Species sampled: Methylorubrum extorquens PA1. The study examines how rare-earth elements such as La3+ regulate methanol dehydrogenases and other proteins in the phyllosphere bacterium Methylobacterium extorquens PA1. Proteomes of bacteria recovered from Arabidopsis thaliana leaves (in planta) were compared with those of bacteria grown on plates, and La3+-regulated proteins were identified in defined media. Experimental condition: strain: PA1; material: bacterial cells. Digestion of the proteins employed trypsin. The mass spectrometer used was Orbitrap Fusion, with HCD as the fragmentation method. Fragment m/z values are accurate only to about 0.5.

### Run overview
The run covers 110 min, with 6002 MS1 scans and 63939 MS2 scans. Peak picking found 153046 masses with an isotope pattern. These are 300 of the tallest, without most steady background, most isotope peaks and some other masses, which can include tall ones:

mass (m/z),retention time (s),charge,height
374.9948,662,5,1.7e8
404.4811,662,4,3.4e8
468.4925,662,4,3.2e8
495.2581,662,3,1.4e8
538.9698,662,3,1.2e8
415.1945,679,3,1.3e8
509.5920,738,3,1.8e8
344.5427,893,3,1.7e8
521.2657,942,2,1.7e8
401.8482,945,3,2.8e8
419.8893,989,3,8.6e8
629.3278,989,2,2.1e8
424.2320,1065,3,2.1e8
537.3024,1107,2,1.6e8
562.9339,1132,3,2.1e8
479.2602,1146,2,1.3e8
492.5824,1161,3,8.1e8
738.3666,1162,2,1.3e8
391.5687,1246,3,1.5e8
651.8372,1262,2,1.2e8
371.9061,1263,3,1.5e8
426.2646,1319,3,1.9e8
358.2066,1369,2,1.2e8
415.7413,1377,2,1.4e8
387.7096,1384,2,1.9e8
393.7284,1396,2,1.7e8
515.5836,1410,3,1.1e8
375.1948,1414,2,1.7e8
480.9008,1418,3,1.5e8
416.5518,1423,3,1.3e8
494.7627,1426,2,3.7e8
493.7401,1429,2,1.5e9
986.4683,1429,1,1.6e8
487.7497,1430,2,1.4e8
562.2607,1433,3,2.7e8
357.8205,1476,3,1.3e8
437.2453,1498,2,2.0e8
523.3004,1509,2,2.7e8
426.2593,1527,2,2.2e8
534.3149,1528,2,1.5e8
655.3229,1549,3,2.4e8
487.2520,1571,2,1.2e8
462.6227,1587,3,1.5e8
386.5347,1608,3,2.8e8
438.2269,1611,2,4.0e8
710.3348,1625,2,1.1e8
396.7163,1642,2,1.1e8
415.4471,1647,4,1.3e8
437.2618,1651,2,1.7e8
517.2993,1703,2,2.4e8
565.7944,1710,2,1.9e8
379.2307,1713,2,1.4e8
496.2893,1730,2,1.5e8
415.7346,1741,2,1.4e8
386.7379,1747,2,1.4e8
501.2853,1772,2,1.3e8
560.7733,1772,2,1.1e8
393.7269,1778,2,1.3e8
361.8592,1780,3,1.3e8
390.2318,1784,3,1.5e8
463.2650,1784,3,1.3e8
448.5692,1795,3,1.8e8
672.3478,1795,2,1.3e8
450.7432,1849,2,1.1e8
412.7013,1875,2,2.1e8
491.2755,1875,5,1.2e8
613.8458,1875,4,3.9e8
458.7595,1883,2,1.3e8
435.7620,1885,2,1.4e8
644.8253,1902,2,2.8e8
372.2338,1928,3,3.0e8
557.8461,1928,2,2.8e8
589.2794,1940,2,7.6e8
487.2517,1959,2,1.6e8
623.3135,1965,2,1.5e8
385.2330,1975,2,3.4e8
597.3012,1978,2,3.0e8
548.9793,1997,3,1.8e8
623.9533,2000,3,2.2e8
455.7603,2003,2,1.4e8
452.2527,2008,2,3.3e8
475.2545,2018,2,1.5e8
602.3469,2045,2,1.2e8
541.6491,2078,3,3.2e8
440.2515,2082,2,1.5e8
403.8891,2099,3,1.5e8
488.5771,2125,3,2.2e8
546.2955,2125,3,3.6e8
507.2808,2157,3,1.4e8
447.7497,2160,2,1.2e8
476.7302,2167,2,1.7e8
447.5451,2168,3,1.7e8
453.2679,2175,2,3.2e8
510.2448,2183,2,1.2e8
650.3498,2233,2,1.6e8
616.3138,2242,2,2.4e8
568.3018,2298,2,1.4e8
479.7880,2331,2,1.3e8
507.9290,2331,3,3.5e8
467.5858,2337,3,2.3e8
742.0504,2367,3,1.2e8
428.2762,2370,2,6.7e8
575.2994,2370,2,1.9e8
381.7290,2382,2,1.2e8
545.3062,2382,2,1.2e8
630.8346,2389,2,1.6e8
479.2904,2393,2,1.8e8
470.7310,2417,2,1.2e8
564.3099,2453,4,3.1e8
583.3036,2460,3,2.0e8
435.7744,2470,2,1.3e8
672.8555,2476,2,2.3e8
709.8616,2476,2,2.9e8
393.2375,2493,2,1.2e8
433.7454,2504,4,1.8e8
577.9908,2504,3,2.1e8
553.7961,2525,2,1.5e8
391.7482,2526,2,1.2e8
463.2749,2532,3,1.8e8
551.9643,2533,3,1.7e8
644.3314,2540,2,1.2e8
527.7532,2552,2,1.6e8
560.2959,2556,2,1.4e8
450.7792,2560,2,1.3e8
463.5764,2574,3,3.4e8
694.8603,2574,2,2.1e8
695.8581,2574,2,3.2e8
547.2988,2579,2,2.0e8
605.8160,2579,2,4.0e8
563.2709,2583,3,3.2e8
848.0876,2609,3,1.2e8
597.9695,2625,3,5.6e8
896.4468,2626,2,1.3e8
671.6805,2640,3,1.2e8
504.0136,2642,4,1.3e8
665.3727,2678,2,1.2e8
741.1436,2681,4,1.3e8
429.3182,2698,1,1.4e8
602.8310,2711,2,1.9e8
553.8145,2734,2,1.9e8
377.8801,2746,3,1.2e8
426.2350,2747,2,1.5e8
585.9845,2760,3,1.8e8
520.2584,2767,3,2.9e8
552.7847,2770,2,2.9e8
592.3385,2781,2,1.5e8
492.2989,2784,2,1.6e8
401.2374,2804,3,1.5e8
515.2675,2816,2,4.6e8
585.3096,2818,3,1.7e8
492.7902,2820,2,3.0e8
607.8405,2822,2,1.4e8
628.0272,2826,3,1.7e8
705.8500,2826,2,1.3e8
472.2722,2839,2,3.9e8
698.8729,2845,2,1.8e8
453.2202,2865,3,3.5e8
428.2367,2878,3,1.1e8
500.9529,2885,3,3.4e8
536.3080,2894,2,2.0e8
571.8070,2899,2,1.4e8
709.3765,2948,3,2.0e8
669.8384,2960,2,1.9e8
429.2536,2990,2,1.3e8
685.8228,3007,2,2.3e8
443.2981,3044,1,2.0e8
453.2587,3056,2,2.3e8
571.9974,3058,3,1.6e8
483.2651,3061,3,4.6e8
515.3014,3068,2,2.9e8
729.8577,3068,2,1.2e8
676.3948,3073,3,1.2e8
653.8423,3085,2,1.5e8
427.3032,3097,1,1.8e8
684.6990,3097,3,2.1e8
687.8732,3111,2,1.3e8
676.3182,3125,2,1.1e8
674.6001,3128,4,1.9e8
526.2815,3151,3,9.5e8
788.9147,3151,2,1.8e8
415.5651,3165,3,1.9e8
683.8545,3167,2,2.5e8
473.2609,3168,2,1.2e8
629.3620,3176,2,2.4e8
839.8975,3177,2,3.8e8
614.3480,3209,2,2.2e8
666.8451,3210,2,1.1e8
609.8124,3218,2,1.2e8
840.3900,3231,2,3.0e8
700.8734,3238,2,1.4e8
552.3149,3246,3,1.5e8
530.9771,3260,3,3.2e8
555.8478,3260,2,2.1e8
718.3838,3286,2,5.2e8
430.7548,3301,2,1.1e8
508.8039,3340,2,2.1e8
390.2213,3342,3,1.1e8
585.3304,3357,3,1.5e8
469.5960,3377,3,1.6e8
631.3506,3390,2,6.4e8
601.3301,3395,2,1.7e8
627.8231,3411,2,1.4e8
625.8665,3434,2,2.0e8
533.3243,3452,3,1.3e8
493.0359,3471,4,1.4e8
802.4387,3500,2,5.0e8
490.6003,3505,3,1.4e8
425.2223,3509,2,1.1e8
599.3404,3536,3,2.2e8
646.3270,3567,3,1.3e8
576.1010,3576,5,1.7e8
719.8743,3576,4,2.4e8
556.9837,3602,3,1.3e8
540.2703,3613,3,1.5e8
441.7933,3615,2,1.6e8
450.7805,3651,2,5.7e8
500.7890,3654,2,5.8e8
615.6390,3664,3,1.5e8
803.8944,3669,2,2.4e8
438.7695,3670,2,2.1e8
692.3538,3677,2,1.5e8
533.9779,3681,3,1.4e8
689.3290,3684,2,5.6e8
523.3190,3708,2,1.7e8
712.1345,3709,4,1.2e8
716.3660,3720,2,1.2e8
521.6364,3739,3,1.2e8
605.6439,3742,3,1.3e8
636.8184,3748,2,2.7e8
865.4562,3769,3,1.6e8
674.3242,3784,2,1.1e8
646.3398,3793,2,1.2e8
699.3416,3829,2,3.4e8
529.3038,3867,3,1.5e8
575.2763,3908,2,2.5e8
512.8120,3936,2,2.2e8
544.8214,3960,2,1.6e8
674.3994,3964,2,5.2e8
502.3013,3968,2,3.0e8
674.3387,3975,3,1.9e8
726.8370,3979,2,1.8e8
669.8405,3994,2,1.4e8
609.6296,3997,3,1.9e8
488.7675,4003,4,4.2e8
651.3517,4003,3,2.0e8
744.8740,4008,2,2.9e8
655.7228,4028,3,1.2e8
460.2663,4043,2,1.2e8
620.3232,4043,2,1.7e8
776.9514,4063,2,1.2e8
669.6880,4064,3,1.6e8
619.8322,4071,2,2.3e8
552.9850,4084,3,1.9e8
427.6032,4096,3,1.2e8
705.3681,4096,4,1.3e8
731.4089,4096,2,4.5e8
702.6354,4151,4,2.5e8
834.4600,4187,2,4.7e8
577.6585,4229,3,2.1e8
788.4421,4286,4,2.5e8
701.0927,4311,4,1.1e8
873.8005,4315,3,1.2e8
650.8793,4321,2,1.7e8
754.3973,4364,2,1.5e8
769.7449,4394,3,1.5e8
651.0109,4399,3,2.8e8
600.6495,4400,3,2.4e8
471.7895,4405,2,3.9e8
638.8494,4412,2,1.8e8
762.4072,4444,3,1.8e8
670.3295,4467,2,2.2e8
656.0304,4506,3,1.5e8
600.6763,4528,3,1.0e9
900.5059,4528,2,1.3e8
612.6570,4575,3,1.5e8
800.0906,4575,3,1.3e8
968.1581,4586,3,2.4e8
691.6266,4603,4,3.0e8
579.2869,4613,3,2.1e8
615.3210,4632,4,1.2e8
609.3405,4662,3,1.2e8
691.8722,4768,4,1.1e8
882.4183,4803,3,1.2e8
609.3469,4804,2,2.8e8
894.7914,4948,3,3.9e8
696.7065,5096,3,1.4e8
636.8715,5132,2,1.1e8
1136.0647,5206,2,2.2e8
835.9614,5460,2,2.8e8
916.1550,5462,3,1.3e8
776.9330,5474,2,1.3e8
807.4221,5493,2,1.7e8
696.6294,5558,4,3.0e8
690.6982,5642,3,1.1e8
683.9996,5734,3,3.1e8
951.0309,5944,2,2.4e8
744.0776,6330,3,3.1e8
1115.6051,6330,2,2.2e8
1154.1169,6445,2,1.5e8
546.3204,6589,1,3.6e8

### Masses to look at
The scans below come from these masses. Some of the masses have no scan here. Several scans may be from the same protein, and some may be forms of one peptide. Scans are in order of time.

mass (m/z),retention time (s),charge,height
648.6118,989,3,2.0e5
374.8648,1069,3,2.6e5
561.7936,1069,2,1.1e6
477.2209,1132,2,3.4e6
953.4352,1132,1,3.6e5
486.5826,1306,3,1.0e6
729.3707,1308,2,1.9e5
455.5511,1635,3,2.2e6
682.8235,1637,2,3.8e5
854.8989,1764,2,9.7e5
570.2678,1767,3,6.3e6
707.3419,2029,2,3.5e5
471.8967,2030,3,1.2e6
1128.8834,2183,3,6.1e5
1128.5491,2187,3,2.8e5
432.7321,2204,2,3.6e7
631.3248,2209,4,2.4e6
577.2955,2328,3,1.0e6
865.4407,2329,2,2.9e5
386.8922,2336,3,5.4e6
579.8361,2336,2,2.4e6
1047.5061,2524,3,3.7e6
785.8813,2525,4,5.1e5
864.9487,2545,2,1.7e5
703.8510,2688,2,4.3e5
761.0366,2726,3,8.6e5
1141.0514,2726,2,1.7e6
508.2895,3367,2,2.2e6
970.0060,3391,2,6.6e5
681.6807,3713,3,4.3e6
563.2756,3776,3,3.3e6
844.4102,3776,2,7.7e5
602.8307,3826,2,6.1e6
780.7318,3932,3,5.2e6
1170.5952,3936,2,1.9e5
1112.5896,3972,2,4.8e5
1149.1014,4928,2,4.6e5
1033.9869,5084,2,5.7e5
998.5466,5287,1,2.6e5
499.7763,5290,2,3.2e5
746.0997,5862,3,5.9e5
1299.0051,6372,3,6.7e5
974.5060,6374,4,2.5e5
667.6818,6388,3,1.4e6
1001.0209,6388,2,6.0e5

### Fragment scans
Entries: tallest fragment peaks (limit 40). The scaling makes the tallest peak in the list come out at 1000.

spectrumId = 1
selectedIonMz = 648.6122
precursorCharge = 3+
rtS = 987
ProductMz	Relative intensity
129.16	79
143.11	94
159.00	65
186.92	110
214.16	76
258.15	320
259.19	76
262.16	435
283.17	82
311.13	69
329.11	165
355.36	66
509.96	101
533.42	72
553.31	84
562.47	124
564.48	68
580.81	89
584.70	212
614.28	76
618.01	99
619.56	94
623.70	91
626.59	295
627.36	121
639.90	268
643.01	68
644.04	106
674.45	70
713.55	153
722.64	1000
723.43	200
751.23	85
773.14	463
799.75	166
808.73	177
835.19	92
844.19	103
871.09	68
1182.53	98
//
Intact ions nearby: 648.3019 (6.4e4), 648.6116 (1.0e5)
Top candidate: ADAAATPTEEQDHETDSR
Match confidence: probable
Source protein: Flagellar hook-length control protein FliK (KEC54_03480, A0AAX3WGS5, Methylorubrum extorquens)
Labelled peaks:
159.00 → a2+
186.92 → b2+
258.15 → b3+
262.16 → y2+
311.13 → b4-H2O+
329.11 → b4+
614.28 → y10-H2O++
623.70 → y10++
713.55 → y12-H2O++
722.64 → y12++
773.14 → y13++
808.73 → y14++
844.19 → y15++
1182.53 → b12-H2O+

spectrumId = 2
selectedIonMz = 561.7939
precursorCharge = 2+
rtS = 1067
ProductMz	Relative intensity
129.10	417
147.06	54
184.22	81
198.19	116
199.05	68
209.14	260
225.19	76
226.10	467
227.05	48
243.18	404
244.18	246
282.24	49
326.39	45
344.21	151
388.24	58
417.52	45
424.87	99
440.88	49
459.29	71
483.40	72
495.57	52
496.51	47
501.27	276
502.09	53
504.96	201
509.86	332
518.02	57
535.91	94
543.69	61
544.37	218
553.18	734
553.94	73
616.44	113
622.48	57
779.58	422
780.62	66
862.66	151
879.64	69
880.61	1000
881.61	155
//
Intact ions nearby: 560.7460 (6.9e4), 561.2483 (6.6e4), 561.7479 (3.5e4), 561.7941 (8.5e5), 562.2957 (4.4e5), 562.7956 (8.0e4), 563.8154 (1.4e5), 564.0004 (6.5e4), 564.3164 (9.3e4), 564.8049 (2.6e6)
Top candidate: NKTYDLGSPK
Match confidence: confident
Source protein: Endolytic murein transglycosylase (mltG, A0A1P8QKY2, Methylorubrum extorquens)
Labelled peaks:
129.10 → y1-H2O+
147.06 → y1+
225.19 → b2-H2O+
226.10 → b2-NH3+ or y2-H2O+
243.18 → b2+
326.39 → b3-H2O+
344.21 → b3+
388.24 → y4+
483.40 → y5-H2O+
501.27 → y5+
502.09 → y5+ isotope
504.96 → y9++
553.18 → prec-H2O++
616.44 → y6+
622.48 → b5+
779.58 → y7+
780.62 → y7+ isotope
862.66 → b8-NH3+ or y8-H2O+
879.64 → b8+
880.61 → y8+
881.61 → y8+ isotope

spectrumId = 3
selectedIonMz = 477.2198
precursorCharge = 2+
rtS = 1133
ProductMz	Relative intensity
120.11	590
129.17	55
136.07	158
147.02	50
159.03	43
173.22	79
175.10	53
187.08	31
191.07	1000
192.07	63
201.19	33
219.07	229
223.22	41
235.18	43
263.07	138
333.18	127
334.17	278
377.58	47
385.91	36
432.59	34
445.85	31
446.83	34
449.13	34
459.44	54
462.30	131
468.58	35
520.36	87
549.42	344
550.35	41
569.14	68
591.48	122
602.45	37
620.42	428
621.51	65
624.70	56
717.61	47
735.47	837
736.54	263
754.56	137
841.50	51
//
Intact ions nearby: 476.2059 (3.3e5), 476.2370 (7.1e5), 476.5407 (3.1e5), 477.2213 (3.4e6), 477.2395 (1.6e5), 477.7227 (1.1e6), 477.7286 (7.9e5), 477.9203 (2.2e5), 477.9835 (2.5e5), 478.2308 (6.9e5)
Top candidate: AFDASEGTR
Match confidence: confident
Source protein: Endolytic murein transglycosylase (mltG, A0A1P8QKY2, Methylorubrum extorquens)
Labelled peaks:
120.11 → F immonium
175.10 → y1+
191.07 → a2+
201.19 → b2-H2O+
219.07 → b2+
333.18 → y3+
334.17 → b3+
462.30 → y4+
549.42 → y5+
550.35 → y5+ isotope
602.45 → y6-H2O+
620.42 → y6+
735.47 → y7+
736.54 → y7+ isotope

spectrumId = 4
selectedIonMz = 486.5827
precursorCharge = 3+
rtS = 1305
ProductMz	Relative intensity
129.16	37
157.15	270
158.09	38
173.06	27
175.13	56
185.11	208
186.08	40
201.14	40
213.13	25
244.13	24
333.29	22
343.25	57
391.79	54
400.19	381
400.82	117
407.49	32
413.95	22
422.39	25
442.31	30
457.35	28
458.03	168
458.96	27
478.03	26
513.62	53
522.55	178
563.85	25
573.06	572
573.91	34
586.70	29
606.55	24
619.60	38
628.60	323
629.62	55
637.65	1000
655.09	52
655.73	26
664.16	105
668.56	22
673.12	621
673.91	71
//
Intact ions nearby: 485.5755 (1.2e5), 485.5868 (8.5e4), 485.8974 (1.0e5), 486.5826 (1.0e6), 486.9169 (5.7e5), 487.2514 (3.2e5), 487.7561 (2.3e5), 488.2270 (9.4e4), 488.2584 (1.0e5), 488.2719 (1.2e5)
Top candidate: LAETEDNPVRGTR
Match confidence: confident
Source protein: NUDIX domain-containing protein (BK022_14200, A0A1S1NZJ9, Methylorubrum extorquens)
Labelled peaks:
157.15 → a2+ or y1-H2O+
175.13 → y1+
185.11 → b2+
333.29 → y3+
343.25 → y6++
400.19 → y7++
458.03 → y8++
522.55 → y9++
573.06 → y10++
637.65 → y11++
664.16 → y12-H2O++ or y12-NH3++
673.12 → y12++

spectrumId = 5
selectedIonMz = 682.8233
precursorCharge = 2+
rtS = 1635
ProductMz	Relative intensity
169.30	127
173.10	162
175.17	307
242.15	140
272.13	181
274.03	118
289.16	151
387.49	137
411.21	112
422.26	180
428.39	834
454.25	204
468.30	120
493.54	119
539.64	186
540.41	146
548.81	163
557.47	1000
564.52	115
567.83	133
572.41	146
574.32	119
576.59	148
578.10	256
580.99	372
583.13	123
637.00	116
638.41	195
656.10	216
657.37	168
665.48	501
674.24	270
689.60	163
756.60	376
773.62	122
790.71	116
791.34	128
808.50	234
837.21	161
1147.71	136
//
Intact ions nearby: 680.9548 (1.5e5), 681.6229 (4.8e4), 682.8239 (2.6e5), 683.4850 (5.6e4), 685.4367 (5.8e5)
Top candidate: GFGC(+57.02)AVTDEPRR
Match confidence: confident
Source protein: Class I SAM-dependent methyltransferase (KEC54_12840, A0AAX3WL78, Methylorubrum extorquens)
Labelled peaks:
175.17 → y1+
387.49 → y6++
422.26 → b4+
428.39 → y3+
557.47 → y4+
574.32 → b6-H2O+
580.99 → y10++
674.24 → prec-H2O++
773.62 → y6+
808.50 → b8+

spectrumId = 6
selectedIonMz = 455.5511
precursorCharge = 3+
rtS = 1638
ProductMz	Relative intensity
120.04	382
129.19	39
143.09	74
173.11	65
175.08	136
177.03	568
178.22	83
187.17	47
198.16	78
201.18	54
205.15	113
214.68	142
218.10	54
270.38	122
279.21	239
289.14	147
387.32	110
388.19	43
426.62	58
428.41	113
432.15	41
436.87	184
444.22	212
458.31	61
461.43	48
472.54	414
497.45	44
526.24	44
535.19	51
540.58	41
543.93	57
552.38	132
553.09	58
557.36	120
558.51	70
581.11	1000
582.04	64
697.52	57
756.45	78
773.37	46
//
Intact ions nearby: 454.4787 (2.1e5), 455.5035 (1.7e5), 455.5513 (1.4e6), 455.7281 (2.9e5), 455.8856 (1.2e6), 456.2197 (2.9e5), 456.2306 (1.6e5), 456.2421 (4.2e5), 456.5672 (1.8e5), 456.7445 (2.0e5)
The same neutral mass as scan 5, in a different charge state and at about the same time. Shared peaks include that scan's y1+, y3+, y4+, y6+, y6++ and y10++.
Top candidate: GFGC(+57.02)AVTDEPRR
Match confidence: confident
Source protein: Class I SAM-dependent methyltransferase (KEC54_12840, A0AAX3WL78, Methylorubrum extorquens)
Labelled peaks:
120.04 → F immonium
175.08 → y1+
177.03 → a2+
187.17 → b2-H2O+
205.15 → b2+
214.68 → y3++
279.21 → y4++
387.32 → y6++
428.41 → y3+
436.87 → y7++ or y11+++
472.54 → y8++
552.38 → y9++
557.36 → y4+
581.11 → y10++
756.45 → y6-NH3+
773.37 → y6+

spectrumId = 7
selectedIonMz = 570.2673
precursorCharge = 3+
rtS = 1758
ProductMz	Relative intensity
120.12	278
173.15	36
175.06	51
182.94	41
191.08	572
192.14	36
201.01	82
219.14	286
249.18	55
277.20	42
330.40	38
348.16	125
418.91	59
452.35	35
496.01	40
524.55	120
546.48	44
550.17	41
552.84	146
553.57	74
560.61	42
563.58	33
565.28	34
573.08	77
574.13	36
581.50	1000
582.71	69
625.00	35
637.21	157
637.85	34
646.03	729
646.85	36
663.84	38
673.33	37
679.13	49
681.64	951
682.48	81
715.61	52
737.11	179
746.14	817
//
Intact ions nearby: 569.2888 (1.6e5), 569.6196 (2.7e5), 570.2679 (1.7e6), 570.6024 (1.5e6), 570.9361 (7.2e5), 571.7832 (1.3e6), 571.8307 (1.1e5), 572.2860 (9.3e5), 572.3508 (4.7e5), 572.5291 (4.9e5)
Top candidate: AFEAEGGGSSGADRLER
Match confidence: confident
Source protein: Uncharacterized protein (BK022_11205, A0A1S1P7I8, Methylorubrum extorquens)
Labelled peaks:
120.12 → F immonium
175.06 → y1+
191.08 → a2+
201.01 → b2-H2O+
219.14 → b2+
348.16 → b3+
452.35 → y8++
524.55 → y10++
552.84 → y11++
581.50 → y12++
637.21 → y13-NH3++ or y13-H2O++
646.03 → y13++
681.64 → y14++
737.11 → y15-H2O++ or y15-NH3++
746.14 → y15++

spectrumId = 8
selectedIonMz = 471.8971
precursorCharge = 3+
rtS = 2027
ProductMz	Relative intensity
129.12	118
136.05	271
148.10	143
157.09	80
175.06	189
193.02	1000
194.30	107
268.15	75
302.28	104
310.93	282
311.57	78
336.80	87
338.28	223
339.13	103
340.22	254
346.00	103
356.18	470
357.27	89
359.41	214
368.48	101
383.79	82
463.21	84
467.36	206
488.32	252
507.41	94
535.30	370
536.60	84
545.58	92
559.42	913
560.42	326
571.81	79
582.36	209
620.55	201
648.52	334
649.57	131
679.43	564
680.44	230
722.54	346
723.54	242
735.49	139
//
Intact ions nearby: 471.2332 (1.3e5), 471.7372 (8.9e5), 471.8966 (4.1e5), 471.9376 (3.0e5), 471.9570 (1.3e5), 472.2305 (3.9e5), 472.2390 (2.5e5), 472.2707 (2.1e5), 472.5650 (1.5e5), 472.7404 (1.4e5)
Top candidate: TRYNLSPDEYR
Match confidence: confident
Source protein: Transcriptional regulator, MucR family (Mchl_5240, B7KVR7, Methylorubrum extorquens)
Labelled peaks:
136.05 → Y immonium
157.09 → y1-H2O+
268.15 → b4++
338.28 → y2+
340.22 → y5++
359.41 → b6-H2O++
368.48 → b6++
383.79 → y6++
467.36 → y3+
507.41 → a4+
535.30 → b4+
582.36 → y4+
620.55 → b10++
648.52 → b5+
649.57 → b5+ isotope
679.43 → y5+
680.44 → y5+ isotope
735.49 → b6+

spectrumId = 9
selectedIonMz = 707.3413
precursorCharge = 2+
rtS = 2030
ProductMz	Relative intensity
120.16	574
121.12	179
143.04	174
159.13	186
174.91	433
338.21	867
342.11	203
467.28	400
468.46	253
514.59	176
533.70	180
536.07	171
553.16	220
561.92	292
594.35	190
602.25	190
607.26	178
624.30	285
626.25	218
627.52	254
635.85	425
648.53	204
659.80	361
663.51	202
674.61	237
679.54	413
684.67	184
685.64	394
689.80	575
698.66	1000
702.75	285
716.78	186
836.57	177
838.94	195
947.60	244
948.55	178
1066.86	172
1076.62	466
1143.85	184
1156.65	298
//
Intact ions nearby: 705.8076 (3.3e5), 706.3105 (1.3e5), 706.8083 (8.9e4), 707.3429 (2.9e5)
Same neutral mass as scan 8, at another charge and at about the same time. Recurring here: scan 8's b5+, y2+, y3+ and y5+.
Top candidate: TRYNLSPDEYR
Match confidence: confident
Source protein: Transcriptional regulator, MucR family (Mchl_5240, B7KVR7, Methylorubrum extorquens)
Labelled peaks:
174.91 → y1+
338.21 → y2+
467.28 → y3+
648.53 → b5+
679.54 → y5+
698.66 → prec-H2O++
947.60 → b8+
948.55 → b8+ isotope
1076.62 → b9+
1156.65 → y9+

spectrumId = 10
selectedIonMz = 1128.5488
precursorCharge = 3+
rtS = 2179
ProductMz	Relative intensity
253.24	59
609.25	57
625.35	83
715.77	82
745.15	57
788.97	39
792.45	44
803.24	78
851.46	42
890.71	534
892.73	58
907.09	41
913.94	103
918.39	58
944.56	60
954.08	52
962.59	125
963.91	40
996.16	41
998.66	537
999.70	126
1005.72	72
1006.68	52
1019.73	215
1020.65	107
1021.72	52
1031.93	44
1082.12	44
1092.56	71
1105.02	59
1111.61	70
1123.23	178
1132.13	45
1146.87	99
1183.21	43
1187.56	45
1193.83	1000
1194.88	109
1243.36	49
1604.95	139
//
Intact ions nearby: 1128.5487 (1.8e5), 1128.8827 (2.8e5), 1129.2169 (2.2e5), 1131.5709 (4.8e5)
Top candidate: SRQQSQPADPGAVDKVDPNTAEPNAGQPGAAPGR
Match confidence: probable
Source protein: Endolytic murein transglycosylase (mltG, A0A1P8QKY2, Methylorubrum extorquens)
Labelled peaks:
625.35 → y7+
745.15 → y23+++
792.45 → y9-H2O+
803.24 → y17++
851.46 → y18-H2O++
890.71 → b17++ or y28+++
962.59 → y30+++
996.16 → b19++
998.66 → b9+
999.70 → b9+ isotope
1031.93 → y21++
1082.12 → b21++
1092.56 → y12+
1146.87 → b22++
1193.83 → y25++
1604.95 → y17+

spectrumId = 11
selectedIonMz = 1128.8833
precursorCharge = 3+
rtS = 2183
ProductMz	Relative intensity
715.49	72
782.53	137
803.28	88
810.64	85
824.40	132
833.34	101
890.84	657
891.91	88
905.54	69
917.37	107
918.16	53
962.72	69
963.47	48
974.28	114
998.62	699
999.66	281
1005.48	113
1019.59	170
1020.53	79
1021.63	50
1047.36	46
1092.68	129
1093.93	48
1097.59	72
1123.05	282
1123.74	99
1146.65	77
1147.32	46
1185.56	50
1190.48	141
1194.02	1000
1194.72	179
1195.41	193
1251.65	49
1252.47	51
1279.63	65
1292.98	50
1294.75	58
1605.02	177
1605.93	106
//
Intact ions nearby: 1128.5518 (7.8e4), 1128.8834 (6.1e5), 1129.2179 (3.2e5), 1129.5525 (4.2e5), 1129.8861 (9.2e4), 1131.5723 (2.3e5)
Top candidate: SRQQSQPADPGAVDKVDPNTAEPNAGQPGAAPGR picked at isotope +1
Match confidence: possible
Competing matches: SRQQSQPADPGAVDKVDPN(+0.98)TAEPNAGQPGAAPGR (unlikely)
Source protein: Endolytic murein transglycosylase (mltG, A0A1P8QKY2, Methylorubrum extorquens), if the peptide is right
Labelled peaks for the first candidate:
715.49 → b6+
803.28 → y17++
810.64 → y9+
833.34 → b16++
890.84 → b17++ or y28+++
974.28 → y20++
998.62 → b9+
999.66 → b9+ isotope
1019.59 → b31+++
1092.68 → y12+
1146.65 → b22++
1194.02 → y25++
1195.41 → b23++
1252.47 → b24++
1292.98 → y14+
1294.75 → a13+
1605.02 → y17+
1605.93 → y17+ isotope

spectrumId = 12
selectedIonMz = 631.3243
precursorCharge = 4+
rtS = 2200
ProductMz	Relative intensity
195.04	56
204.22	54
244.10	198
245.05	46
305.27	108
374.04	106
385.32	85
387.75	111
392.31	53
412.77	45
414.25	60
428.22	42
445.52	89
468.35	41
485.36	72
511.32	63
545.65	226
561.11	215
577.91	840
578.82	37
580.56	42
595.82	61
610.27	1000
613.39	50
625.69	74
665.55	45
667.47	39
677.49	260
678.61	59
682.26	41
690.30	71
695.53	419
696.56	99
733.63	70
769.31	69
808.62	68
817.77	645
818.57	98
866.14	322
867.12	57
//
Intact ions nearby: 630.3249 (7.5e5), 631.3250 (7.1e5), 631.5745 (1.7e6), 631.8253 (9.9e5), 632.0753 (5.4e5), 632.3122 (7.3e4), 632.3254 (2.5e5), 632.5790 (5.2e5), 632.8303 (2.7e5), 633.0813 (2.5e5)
Top candidate: RQEPPSPPPASEEPSLPNRPSPR
Match confidence: confident
Source protein: Endolytic murein transglycosylase (mltG, A0A1P8QKY2, Methylorubrum extorquens)
Labelled peaks:
387.75 → b7-H2O++
414.25 → b3+
445.52 → b8++
511.32 → b4+
545.65 → y15+++
561.11 → y10++
577.91 → y16+++
610.27 → y17+++
625.69 → y11++
677.49 → b6-H2O+
678.61 → b6-H2O+ isotope
695.53 → b6+
696.56 → b6+ isotope
733.63 → y13++
817.77 → y15++
866.14 → y16++

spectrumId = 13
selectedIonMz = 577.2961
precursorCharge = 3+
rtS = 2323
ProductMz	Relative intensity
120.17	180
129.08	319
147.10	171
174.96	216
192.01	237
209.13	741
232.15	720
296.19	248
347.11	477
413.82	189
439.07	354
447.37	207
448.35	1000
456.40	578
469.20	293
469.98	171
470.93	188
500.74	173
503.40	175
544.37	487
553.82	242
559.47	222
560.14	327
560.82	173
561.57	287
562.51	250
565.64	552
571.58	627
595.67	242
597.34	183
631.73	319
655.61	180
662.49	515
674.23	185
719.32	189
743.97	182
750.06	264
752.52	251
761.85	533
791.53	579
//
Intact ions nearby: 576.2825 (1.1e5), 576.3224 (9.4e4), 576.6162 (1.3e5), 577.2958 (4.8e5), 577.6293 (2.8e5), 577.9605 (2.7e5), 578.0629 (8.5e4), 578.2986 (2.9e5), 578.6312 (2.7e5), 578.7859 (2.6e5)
Top candidate: AHSSVKDTIETLTN(+0.98)GR
Match confidence: confident
Source protein: Endolytic murein transglycosylase (mltG, A0A1P8QKY2, Methylorubrum extorquens)
Labelled peaks:
209.13 → b2+
232.15 → y2+
296.19 → b3+
347.11 → y3+
413.82 → b8++
448.35 → y4+
503.40 → y9++
553.82 → y15+++
560.82 → y10++
571.58 → prec-H2O+++
662.49 → y6+
750.06 → b14++
752.52 → y14-H2O++
761.85 → y14++
791.53 → y7+

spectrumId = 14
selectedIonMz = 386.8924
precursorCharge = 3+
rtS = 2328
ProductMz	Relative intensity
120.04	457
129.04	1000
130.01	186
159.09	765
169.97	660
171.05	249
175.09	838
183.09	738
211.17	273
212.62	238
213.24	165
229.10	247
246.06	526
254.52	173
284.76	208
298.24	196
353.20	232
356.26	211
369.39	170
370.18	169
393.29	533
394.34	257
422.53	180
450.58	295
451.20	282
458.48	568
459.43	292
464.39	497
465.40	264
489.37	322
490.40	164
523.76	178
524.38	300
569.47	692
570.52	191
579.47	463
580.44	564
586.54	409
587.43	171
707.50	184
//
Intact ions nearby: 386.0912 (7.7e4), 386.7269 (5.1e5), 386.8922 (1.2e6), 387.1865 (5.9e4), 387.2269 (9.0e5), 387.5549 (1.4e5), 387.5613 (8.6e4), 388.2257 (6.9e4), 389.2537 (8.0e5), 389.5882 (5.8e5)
Top candidate: IKPIQDAFAR
Match confidence: confident
Source protein: Transcription factor (BK022_04240, A0A1S1P8P6, Methylorubrum extorquens)
Labelled peaks:
120.04 → F immonium
175.09 → y1+
229.10 → y2-NH3+
246.06 → y2+
393.29 → y3+
464.39 → y4+
523.76 → y9++
579.47 → y5+
580.44 → b5+
707.50 → y6+

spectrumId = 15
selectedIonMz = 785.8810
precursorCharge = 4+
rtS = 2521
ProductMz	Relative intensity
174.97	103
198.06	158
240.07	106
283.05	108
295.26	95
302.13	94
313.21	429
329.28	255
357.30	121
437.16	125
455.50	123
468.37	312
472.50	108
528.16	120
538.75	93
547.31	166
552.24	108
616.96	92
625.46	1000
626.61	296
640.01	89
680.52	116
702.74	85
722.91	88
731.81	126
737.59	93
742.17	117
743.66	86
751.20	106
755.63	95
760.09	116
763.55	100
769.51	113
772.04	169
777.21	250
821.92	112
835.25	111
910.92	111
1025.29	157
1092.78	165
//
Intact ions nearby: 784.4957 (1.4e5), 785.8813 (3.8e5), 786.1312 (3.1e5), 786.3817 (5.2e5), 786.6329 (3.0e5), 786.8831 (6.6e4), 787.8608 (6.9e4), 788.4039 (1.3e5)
Against scan 10, this peptide measures about 243.13 Da lighter. Recurring here: that scan's y7+ and y12+. Moved by the same mass, divided by the ion's charge: scan 10's b22++ to 1025.29 (b20++ here).
Top candidate: QQSQPADPGAVDKVDPNTAEPNAGQPGAAPGR
Match confidence: probable
Source protein: Endolytic murein transglycosylase (mltG, A0A1P8QKY2, Methylorubrum extorquens)
Labelled peaks:
174.97 → y1+
313.21 → y7++
329.28 → y3+
472.50 → b4+
528.16 → y6+
552.24 → b5-NH3+
625.46 → y7+
626.61 → y7+ isotope
1025.29 → b20++
1092.78 → y12+

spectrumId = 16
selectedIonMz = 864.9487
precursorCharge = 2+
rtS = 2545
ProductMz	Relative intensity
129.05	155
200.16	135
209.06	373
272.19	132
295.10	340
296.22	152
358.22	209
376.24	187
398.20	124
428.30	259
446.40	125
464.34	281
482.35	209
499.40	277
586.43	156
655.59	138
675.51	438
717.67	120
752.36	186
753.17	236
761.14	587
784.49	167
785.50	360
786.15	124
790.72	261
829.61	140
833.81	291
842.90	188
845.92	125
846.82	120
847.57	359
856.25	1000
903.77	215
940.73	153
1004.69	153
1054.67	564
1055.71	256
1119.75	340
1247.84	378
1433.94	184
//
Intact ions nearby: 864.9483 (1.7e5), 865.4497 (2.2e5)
Top candidate: AHSSVKDTIETLTNGR
Match confidence: confident
Source protein: Endolytic murein transglycosylase (mltG, A0A1P8QKY2, Methylorubrum extorquens)
Labelled peaks:
209.06 → b2+
464.34 → b5-H2O+
482.35 → b5+
717.67 → y13++
761.14 → y14++
790.72 → y7+
829.61 → y15++
856.25 → prec-H2O++
903.77 → y8+
1004.69 → y9+
1119.75 → y10+
1247.84 → y11+
1433.94 → y13+

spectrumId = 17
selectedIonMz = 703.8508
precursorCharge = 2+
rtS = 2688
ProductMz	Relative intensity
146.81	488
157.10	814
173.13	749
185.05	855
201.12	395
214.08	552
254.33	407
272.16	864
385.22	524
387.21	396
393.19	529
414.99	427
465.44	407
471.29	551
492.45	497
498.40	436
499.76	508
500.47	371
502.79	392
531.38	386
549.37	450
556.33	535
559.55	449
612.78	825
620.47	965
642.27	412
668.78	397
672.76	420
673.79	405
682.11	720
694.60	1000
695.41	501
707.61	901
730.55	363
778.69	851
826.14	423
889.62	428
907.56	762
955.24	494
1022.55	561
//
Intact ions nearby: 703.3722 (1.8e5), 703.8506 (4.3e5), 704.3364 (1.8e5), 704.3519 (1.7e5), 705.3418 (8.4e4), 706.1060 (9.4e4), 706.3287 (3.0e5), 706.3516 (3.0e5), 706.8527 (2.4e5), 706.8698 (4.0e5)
Top candidate: IASLDEASGAVAM(+15.99)R
Match confidence: confident
Source protein: Uncharacterized protein (BK022_11205, A0A1S1P7I8, Methylorubrum extorquens)
Labelled peaks:
157.10 → a2+ or y1-H2O+
185.05 → b2+
254.33 → b3-H2O+
272.16 → b3+
385.22 → b4+
393.19 → y3+
492.45 → y4+
500.47 → b5+
620.47 → y6+
707.61 → y7+
778.69 → y8+
907.56 → y9+
1022.55 → y10+

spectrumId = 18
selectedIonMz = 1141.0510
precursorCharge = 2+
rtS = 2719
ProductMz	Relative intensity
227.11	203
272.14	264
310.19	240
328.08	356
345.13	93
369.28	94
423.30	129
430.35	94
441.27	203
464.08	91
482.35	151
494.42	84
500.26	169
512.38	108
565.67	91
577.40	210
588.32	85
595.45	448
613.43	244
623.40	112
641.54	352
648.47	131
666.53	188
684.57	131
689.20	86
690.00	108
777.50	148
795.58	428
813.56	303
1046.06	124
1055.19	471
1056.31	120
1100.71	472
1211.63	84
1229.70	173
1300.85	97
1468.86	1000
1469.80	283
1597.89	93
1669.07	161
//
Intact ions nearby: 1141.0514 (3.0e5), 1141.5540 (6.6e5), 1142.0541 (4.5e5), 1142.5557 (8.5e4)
Top candidate: TAPETIAEPAAEPANETSASAPR
Match confidence: confident
Source protein: Transcriptional regulator, MucR family (Mchl_5240, B7KVR7, Methylorubrum extorquens)
Labelled peaks:
430.35 → y4+
482.35 → b5-H2O+
500.26 → b5+
588.32 → y6+
595.45 → b6-H2O+
613.43 → b6+
666.53 → b7-H2O+
684.57 → b7+
795.58 → b8-H2O+
813.56 → b8+
1055.19 → y21++
1100.71 → y11+
1211.63 → y12-H2O+
1229.70 → y12+
1300.85 → y13+
1468.86 → y15+
1469.80 → y15+ isotope
1597.89 → y16+
1669.07 → y17+

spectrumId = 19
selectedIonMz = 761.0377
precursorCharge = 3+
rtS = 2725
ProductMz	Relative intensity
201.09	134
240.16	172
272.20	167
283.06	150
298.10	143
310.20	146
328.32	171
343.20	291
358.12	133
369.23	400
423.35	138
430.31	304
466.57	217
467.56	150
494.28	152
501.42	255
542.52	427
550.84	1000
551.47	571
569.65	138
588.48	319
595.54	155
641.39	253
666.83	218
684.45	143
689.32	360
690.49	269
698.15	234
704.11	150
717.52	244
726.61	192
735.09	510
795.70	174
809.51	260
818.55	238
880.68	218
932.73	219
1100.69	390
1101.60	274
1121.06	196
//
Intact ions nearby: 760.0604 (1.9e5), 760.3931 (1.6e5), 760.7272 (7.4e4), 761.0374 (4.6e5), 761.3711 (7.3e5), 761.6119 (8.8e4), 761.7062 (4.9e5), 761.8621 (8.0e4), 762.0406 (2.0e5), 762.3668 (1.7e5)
The same neutral mass as scan 18, in a different charge state and at about the same time. Shared peaks include scan 18's b7+, y4+, y6+ and y11+.
Top candidate: TAPETIAEPAAEPANETSASAPR
Match confidence: confident
Source protein: Transcriptional regulator, MucR family (Mchl_5240, B7KVR7, Methylorubrum extorquens)
Labelled peaks:
272.20 → y2+
343.20 → y3+
430.31 → y4+
501.42 → y5+
550.84 → y11++
588.48 → y6+
595.54 → b6-H2O+
684.45 → b7+
689.32 → y7+
735.09 → y15++
818.55 → y8+
1100.69 → y11+
1101.60 → y11+ isotope

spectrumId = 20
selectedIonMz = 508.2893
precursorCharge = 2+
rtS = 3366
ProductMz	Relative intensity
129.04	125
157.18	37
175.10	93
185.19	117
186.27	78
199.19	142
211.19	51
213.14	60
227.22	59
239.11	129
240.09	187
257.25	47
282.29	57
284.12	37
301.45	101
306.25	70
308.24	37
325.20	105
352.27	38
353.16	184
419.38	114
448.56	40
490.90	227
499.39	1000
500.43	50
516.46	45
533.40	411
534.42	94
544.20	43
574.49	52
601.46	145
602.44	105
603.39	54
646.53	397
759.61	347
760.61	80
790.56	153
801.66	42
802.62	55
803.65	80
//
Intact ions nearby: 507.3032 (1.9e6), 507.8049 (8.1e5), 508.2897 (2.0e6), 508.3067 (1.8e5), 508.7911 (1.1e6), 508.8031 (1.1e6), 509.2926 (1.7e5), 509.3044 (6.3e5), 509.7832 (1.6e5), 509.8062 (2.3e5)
Top candidate: QQILNLMR
Match confidence: confident
Source protein: Endolytic murein transglycosylase (mltG, A0A1P8QKY2, Methylorubrum extorquens)
Labelled peaks:
157.18 → y1-H2O+
175.10 → y1+
239.11 → b2-H2O+
240.09 → b2-NH3+
257.25 → b2+
306.25 → y2+
352.27 → b3-H2O+
353.16 → b3-NH3+
419.38 → y3+
499.39 → prec-H2O++
516.46 → y4-NH3+
533.40 → y4+
534.42 → y4+ isotope
646.53 → y5+
759.61 → y6+
760.61 → y6+ isotope

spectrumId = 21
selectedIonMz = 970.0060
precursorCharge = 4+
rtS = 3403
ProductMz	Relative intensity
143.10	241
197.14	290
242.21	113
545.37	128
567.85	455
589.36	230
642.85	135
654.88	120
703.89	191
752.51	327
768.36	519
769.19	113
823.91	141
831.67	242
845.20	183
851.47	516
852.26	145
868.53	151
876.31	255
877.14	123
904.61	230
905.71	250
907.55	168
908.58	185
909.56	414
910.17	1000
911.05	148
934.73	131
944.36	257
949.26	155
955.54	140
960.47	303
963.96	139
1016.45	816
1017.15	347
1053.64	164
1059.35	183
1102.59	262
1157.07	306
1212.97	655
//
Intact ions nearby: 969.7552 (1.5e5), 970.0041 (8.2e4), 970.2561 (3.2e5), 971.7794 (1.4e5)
Top candidate: no reliable match

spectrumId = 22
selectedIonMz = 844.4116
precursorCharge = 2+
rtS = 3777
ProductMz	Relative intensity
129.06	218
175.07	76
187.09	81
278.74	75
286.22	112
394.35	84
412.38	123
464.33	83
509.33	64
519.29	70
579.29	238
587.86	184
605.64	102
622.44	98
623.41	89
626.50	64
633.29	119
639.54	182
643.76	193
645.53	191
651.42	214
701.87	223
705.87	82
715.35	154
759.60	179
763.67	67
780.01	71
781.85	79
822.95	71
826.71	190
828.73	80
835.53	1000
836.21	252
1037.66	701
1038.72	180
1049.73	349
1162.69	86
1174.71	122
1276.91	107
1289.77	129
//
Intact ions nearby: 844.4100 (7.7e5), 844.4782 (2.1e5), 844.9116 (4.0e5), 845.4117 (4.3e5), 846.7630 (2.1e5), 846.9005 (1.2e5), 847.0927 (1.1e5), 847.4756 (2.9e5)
Top candidate: EGVIDHPSLFEMSAR
Match confidence: confident
Source protein: Endolytic murein transglycosylase (mltG, A0A1P8QKY2, Methylorubrum extorquens)
Labelled peaks:
175.07 → y1+
187.09 → b2+
286.22 → b3+
464.33 → y4+
519.29 → y9++
587.86 → y10++
633.29 → b6-H2O+
645.53 → y11++
651.42 → b6+
701.87 → y12++
780.01 → y14++
1037.66 → y9+
1038.72 → y9+ isotope
1174.71 → y10+
1289.77 → y11+

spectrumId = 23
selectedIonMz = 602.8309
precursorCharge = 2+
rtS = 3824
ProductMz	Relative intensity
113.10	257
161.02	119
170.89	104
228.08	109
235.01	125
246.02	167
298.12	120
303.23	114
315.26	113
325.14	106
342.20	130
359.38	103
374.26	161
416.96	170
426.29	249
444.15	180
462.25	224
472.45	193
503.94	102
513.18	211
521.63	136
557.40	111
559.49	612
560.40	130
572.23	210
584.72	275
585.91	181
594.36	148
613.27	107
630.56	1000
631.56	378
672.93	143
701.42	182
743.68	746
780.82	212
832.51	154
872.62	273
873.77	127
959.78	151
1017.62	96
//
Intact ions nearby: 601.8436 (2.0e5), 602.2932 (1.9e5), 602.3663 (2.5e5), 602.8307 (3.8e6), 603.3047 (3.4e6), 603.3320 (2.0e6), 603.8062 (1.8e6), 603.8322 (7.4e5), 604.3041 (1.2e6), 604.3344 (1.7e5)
Top candidate: SGTSEIASILAR
Match confidence: confident
Source protein: Endolytic murein transglycosylase (mltG, A0A1P8QKY2, Methylorubrum extorquens)
Labelled peaks:
228.08 → b3-H2O+ or y2-H2O+
246.02 → b3+ or y2+
315.26 → b4-H2O+
359.38 → y3+
444.15 → b5-H2O+
462.25 → b5+
472.45 → y4+
557.40 → b6-H2O+
559.49 → y5+
560.40 → y5+ isotope
630.56 → y6+
631.56 → y6+ isotope
743.68 → y7+
872.62 → y8+
873.77 → y8+ isotope
959.78 → y9+ or b10+

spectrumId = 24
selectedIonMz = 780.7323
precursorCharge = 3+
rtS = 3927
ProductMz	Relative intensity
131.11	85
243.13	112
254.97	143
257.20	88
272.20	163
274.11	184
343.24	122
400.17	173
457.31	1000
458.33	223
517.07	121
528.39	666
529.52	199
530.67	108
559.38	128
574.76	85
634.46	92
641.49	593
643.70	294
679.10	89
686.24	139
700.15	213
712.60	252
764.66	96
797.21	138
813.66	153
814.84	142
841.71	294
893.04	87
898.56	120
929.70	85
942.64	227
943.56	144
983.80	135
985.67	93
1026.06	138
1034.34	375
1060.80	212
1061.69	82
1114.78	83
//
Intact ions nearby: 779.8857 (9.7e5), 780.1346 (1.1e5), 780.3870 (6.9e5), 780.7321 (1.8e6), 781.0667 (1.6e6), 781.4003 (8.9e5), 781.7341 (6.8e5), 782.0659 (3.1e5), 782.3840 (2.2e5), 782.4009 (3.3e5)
Top candidate: IC(+57.02)TATRPEMPAGIETALAGGAPR
Match confidence: confident
Source protein: Class I SAM-dependent methyltransferase (KEC54_12840, A0AAX3WL78, Methylorubrum extorquens)
Labelled peaks:
272.20 → y2+
274.11 → b2+
343.24 → y3+
400.17 → y4+
457.31 → y5+
458.33 → y5+ isotope
528.39 → y6+
529.52 → y6+ isotope
634.46 → b12-H2O++
641.49 → y7+
643.70 → b12++
700.15 → b13++
712.60 → y8+
764.66 → b14++
813.66 → y9+
841.71 → b16-H2O++
929.70 → b8+
942.64 → y10+
943.56 → y10+ isotope
983.80 → y20++
1034.34 → y21++

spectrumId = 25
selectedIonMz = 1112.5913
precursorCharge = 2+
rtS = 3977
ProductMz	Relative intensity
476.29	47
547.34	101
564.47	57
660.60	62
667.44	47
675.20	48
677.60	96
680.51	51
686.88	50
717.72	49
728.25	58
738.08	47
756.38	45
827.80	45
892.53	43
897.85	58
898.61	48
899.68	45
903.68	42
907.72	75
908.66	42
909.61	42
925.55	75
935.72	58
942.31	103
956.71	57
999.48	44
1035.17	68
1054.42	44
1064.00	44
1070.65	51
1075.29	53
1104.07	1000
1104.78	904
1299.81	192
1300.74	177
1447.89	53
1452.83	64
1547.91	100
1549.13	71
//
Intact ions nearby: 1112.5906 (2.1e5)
Top candidate: QVQHAITFPEGLTSEQIVAR
Match confidence: probable
Source protein: Endolytic murein transglycosylase (mltG, A0A1P8QKY2, Methylorubrum extorquens)
Labelled peaks:
476.29 → b4-NH3+
547.34 → b5-NH3+
564.47 → b5+
677.60 → b6+
903.68 → y8+
907.72 → b8-H2O+
925.55 → b8+
1104.07 → prec-H2O++
1299.81 → y12+
1300.74 → y12+ isotope
1547.91 → y14+

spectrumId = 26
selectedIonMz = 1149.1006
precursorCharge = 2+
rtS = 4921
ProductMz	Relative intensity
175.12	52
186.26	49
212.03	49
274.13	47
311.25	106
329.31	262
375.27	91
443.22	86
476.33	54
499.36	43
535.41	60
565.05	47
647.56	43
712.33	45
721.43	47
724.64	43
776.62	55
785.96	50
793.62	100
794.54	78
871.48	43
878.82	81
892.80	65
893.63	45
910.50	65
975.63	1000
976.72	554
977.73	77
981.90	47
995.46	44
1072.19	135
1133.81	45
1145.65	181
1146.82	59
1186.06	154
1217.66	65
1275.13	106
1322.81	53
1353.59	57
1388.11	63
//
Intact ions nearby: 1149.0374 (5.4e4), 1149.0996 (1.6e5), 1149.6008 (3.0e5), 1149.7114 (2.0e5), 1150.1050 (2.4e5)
Top candidate: ATPYNTYVIEGLPPGPIANPGR
Match confidence: probable
Source protein: Endolytic murein transglycosylase (mltG, A0A1P8QKY2, Methylorubrum extorquens)
Labelled peaks:
175.12 → y1+
311.25 → y3-H2O+
329.31 → y3+
443.22 → y4+
724.64 → y7+
793.62 → b7-H2O+
878.82 → y9+
910.50 → b8+
975.63 → y10+
976.72 → y10+ isotope
1145.65 → y12+
1146.82 → y12+ isotope
1322.81 → b12+

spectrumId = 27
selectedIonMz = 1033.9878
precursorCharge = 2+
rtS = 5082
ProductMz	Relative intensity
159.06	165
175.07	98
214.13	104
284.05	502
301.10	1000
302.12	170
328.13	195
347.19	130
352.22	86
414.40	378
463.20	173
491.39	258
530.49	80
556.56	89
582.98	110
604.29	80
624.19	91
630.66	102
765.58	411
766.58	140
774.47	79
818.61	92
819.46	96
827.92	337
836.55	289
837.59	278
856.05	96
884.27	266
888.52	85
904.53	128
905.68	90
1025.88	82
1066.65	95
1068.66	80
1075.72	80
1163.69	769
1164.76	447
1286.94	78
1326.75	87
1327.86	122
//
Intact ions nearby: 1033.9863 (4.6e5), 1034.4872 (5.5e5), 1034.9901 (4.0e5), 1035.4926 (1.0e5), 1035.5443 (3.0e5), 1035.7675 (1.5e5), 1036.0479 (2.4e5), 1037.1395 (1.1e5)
Top candidate: WNLPDDYPMVAPSYAATR
Match confidence: confident
Source protein: Transcriptional regulator, MucR family (Mchl_5240, B7KVR7, Methylorubrum extorquens)
Labelled peaks:
175.07 → y1+
284.05 → b2-NH3+
301.10 → b2+
347.19 → y3+
414.40 → b3+
765.58 → y7+
766.58 → y7+ isotope
818.61 → y8-H2O+ or y15-H2O++
819.46 → y8-NH3+
836.55 → y8+
884.27 → y16++
904.53 → b7+
905.68 → b7+ isotope
1025.88 → prec-NH3++
1066.65 → y10+
1163.69 → y11+
1164.76 → y11+ isotope
1326.75 → y12+

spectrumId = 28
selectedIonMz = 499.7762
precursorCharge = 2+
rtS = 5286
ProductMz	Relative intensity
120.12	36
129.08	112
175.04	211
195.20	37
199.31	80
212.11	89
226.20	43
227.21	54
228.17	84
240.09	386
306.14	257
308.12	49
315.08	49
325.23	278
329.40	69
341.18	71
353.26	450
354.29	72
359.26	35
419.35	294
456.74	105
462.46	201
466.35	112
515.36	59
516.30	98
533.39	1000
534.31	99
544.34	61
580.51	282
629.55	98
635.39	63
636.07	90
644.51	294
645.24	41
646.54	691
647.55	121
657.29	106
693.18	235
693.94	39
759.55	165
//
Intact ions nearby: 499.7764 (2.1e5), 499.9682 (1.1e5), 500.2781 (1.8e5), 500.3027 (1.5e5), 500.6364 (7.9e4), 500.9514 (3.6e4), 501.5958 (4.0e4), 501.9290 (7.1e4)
Against scan 20, the neutral mass is about 17.03 Da lighter. The peaks in common include that scan's y1+, y2+, y3+, y4+, y5+ and y6+. Shifted by that mass: scan 20's b2+ to 240.09.
Top candidate: (-17.03)-QQILNLMR
Match confidence: confident
Source protein: Endolytic murein transglycosylase (mltG, A0A1P8QKY2, Methylorubrum extorquens)
Labelled peaks:
175.04 → y1+
212.11 → a2+
240.09 → b2+
306.14 → y2+
325.23 → a3+
353.26 → b3+
354.29 → b3+ isotope
419.35 → y3+
466.35 → b4+
515.36 → y4-H2O+
516.30 → y4-NH3+
533.39 → y4+
534.31 → y4+ isotope
580.51 → b5+
646.54 → y5+
647.55 → y5+ isotope
759.55 → y6+

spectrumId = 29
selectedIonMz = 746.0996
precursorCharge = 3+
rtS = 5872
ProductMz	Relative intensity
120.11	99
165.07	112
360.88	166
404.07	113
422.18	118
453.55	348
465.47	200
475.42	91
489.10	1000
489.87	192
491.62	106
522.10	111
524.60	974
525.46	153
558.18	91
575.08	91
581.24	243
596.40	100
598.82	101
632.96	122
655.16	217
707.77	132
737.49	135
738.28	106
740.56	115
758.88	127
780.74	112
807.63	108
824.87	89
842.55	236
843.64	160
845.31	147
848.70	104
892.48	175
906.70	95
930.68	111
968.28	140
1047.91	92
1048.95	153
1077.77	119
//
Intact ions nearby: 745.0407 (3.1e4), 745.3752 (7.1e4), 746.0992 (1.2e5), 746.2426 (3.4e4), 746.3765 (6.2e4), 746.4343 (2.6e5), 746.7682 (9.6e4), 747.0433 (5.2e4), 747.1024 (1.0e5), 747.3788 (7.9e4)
Top candidate: RLGLTPPVAAALFSPATDLIGR
Match confidence: probable
Source protein: Alpha/beta hydrolase (KEC54_23435, A0AAX3WEI9, Methylorubrum extorquens)
Labelled peaks:
120.11 → F immonium
422.18 → b4-H2O+ or y8++
453.55 → b9++
465.47 → y9++
489.10 → b10++
524.60 → b11++
581.24 → b12++
737.49 → b15-H2O++
842.55 → y8+
843.64 → y8+ isotope
848.70 → y17++

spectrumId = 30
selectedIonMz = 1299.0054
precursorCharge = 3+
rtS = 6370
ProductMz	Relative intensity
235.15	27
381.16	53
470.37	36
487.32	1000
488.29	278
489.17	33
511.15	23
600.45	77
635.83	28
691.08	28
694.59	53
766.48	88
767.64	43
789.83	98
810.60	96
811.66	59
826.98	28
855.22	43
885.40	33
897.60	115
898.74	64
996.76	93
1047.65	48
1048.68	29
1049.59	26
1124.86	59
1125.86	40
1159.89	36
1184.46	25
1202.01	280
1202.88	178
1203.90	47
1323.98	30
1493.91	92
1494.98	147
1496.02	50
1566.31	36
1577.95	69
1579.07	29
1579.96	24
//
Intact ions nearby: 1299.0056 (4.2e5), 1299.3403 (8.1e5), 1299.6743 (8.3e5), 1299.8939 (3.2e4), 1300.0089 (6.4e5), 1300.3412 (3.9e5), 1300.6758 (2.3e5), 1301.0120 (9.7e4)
Top candidate: PHTDSDIPAILYGLPPADLAEMPEGAVQVSPLIPGSAR
Match confidence: probable
Source protein: a variant or close relative of Class I SAM-dependent methyltransferase (KEC54_12840, A0AAX3WL78, Methylorubrum extorquens)
Labelled peaks:
235.15 → b2+
470.37 → y5-NH3+
487.32 → y5+
488.29 → y5+ isotope
600.45 → y6+
691.08 → b13++
766.48 → b7+
767.64 → b7+ isotope
789.83 → y16++
810.60 → y8+
811.66 → y8+ isotope
855.22 → y17++
897.60 → y9+
898.74 → y9+ isotope
996.76 → y10+
1047.65 → b10+
1048.68 → b10+ isotope
1124.86 → y11+
1125.86 → y11+ isotope
1159.89 → b22++
1202.01 → y24++
1493.91 → b14+
1577.95 → y16+
1579.07 → y16+ isotope

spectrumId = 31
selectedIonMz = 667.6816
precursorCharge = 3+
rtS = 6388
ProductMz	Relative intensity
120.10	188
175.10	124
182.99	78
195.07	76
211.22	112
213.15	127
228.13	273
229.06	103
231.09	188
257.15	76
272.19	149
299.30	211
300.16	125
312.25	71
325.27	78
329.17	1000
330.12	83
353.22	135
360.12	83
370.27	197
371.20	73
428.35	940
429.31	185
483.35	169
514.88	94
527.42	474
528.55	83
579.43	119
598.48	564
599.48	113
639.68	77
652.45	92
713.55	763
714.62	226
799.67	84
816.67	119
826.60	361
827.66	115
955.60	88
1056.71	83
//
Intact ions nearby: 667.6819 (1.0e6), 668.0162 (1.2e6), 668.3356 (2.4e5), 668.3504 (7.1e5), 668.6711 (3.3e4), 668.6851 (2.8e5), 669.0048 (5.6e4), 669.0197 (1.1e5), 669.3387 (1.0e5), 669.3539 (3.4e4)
Top candidate: LNAALDAFETELDAVVGPR
Match confidence: confident
Source protein: Uncharacterized protein (BK022_11205, A0A1S1P7I8, Methylorubrum extorquens)
Labelled peaks:
120.10 → F immonium
175.10 → y1+
211.22 → b2-NH3+
228.13 → b2+
272.19 → y2+
299.30 → b3+
312.25 → y3-NH3+
329.17 → y3+
353.22 → b4-NH3+
370.27 → b4+
428.35 → y4+
429.31 → y4+ isotope
483.35 → b5+
514.88 → b10-H2O++
527.42 → y5+
528.55 → y5+ isotope
579.43 → b11-H2O++
598.48 → y6+
599.48 → y6+ isotope
652.45 → b7-NH3+
713.55 → y7+
714.62 → y7+ isotope
816.67 → y15++ or b8+
826.60 → y8+
827.66 → y8+ isotope
955.60 → y9+
1056.71 → y10+

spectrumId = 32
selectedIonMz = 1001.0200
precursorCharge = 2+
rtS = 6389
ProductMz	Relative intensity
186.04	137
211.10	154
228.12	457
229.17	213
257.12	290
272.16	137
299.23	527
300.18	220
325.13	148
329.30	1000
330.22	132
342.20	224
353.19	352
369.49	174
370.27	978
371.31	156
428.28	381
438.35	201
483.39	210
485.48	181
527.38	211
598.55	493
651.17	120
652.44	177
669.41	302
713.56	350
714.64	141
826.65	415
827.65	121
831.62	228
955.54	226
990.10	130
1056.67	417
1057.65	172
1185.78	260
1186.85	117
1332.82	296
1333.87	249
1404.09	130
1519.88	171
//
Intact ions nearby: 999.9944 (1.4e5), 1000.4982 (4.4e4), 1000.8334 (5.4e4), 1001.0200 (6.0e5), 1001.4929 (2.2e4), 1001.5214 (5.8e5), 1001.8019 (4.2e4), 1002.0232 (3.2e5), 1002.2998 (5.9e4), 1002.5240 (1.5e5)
Same neutral mass as scan 31, at another charge and at about the same time. Recurring here: scan 31's y2+, y3+, y4+, y5+, y7+, y8+, y9+ and y10+.
Top candidate: LNAALDAFETELDAVVGPR
Match confidence: confident
Source protein: Uncharacterized protein (BK022_11205, A0A1S1P7I8, Methylorubrum extorquens)
Labelled peaks:
211.10 → b2-NH3+
228.12 → b2+
272.16 → y2+
299.23 → b3+
329.30 → y3+
342.20 → a4+
353.19 → b4-NH3+
370.27 → b4+
371.31 → b4+ isotope
428.28 → y4+
483.39 → b5+
527.38 → y5+
598.55 → y6+ or b6+
652.44 → b7-NH3+
669.41 → b7+
713.56 → y7+
714.64 → y7+ isotope
826.65 → y8+
827.65 → y8+ isotope
955.54 → y9+
1056.67 → y10+
1057.65 → y10+ isotope
1185.78 → y11+
1186.85 → y11+ isotope
1332.82 → y12+
1333.87 → y12+ isotope

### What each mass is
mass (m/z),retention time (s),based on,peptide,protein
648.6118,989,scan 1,ADAAATPTEEQDHETDSR,Flagellar hook-length control protein FliK (A0AAX3WGS5)
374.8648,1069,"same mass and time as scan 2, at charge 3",NKTYDLGSPK,mltG
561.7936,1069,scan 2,NKTYDLGSPK,mltG
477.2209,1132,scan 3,AFDASEGTR,mltG
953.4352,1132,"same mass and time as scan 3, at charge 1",AFDASEGTR,mltG
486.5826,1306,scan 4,LAETEDNPVRGTR,NUDIX domain-containing protein (A0A1S1NZJ9)
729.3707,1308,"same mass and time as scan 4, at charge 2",LAETEDNPVRGTR,NUDIX domain-containing protein (A0A1S1NZJ9)
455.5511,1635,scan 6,GFGC(+57.02)AVTDEPRR,Class I SAM-dependent methyltransferase (A0AAX3WL78)
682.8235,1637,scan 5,GFGC(+57.02)AVTDEPRR,Class I SAM-dependent methyltransferase (A0AAX3WL78)
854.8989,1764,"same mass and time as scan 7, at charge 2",AFEAEGGGSSGADRLER,Uncharacterized protein (A0A1S1P7I8)
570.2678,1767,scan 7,AFEAEGGGSSGADRLER,Uncharacterized protein (A0A1S1P7I8)
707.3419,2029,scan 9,TRYNLSPDEYR,"Transcriptional regulator, MucR family (B7KVR7)"
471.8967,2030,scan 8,TRYNLSPDEYR,"Transcriptional regulator, MucR family (B7KVR7)"
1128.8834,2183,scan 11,SRQQSQPADPGAVDKVDPNTAEPNAGQPGAAPGR picked at isotope +1 (uncertain),"mltG, if the peptide is right"
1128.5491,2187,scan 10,SRQQSQPADPGAVDKVDPNTAEPNAGQPGAAPGR,mltG
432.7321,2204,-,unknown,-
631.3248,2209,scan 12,RQEPPSPPPASEEPSLPNRPSPR,mltG
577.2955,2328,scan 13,AHSSVKDTIETLTN(+0.98)GR,mltG
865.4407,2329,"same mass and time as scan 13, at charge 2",AHSSVKDTIETLTN(+0.98)GR,mltG
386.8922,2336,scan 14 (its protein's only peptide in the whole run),IKPIQDAFAR,Transcription factor (A0A1S1P8P6) (rests on one peptide)
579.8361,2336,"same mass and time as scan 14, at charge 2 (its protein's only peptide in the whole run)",IKPIQDAFAR,Transcription factor (A0A1S1P8P6) (rests on one peptide)
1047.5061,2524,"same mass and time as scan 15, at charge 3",QQSQPADPGAVDKVDPNTAEPNAGQPGAAPGR,mltG
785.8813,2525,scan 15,QQSQPADPGAVDKVDPNTAEPNAGQPGAAPGR,mltG
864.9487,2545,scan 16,AHSSVKDTIETLTNGR,mltG
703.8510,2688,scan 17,IASLDEASGAVAM(+15.99)R,Uncharacterized protein (A0A1S1P7I8)
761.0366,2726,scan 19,TAPETIAEPAAEPANETSASAPR,"Transcriptional regulator, MucR family (B7KVR7)"
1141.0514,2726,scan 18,TAPETIAEPAAEPANETSASAPR,"Transcriptional regulator, MucR family (B7KVR7)"
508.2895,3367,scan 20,QQILNLMR,mltG
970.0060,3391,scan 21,unknown,-
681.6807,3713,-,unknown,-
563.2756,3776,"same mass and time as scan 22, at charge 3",EGVIDHPSLFEMSAR,mltG
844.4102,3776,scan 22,EGVIDHPSLFEMSAR,mltG
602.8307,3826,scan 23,SGTSEIASILAR,mltG
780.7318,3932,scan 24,IC(+57.02)TATRPEMPAGIETALAGGAPR,Class I SAM-dependent methyltransferase (A0AAX3WL78)
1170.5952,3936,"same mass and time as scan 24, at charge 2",IC(+57.02)TATRPEMPAGIETALAGGAPR,Class I SAM-dependent methyltransferase (A0AAX3WL78)
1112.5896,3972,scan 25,QVQHAITFPEGLTSEQIVAR,mltG
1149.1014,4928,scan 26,ATPYNTYVIEGLPPGPIANPGR,mltG
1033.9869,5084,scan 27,WNLPDDYPMVAPSYAATR,"Transcriptional regulator, MucR family (B7KVR7)"
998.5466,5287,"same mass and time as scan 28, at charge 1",(-17.03)-QQILNLMR,mltG
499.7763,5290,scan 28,(-17.03)-QQILNLMR,mltG
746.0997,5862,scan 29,RLGLTPPVAAALFSPATDLIGR,Alpha/beta hydrolase (A0AAX3WEI9)
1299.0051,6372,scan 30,PHTDSDIPAILYGLPPADLAEMPEGAVQVSPLIPGSAR,a variant or close relative of Class I SAM-dependent methyltransferase (A0AAX3WL78)
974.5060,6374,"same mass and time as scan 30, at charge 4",PHTDSDIPAILYGLPPADLAEMPEGAVQVSPLIPGSAR,a variant or close relative of Class I SAM-dependent methyltransferase (A0AAX3WL78)
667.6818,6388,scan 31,LNAALDAFETELDAVVGPR,Uncharacterized protein (A0A1S1P7I8)
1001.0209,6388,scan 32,LNAALDAFETELDAVVGPR,Uncharacterized protein (A0A1S1P7I8)

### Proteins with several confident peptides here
- Scans 2, 3, 10, 12, 13, 15, 16, 20, 22, 23, 25, 26 and 28: 11 peptides of Endolytic murein transglycosylase (mltG, A0A1P8QKY2, Methylorubrum extorquens). These scans cover residues 5-27, 99-125, 141-176, 210-217, 306-327, 374-407, 436-444 and 450-459 of its 467 residues. Scan 11 may belong here too.
- Scans 5, 6, 24 and 30: 3 peptides of Class I SAM-dependent methyltransferase (KEC54_12840, A0AAX3WL78, Methylorubrum extorquens) or of its close relatives.
- Scans 7, 17, 31 and 32: 3 peptides of Uncharacterized protein (BK022_11205, A0A1S1P7I8, Methylorubrum extorquens). These scans cover residues 39-88 of its 103 residues.
- Scans 8, 9, 18, 19 and 27: 3 peptides of Transcriptional regulator, MucR family (Mchl_5240, B7KVR7, Methylorubrum extorquens). These scans cover residues 92-102, 105-122 and 142-164 of its 175 residues.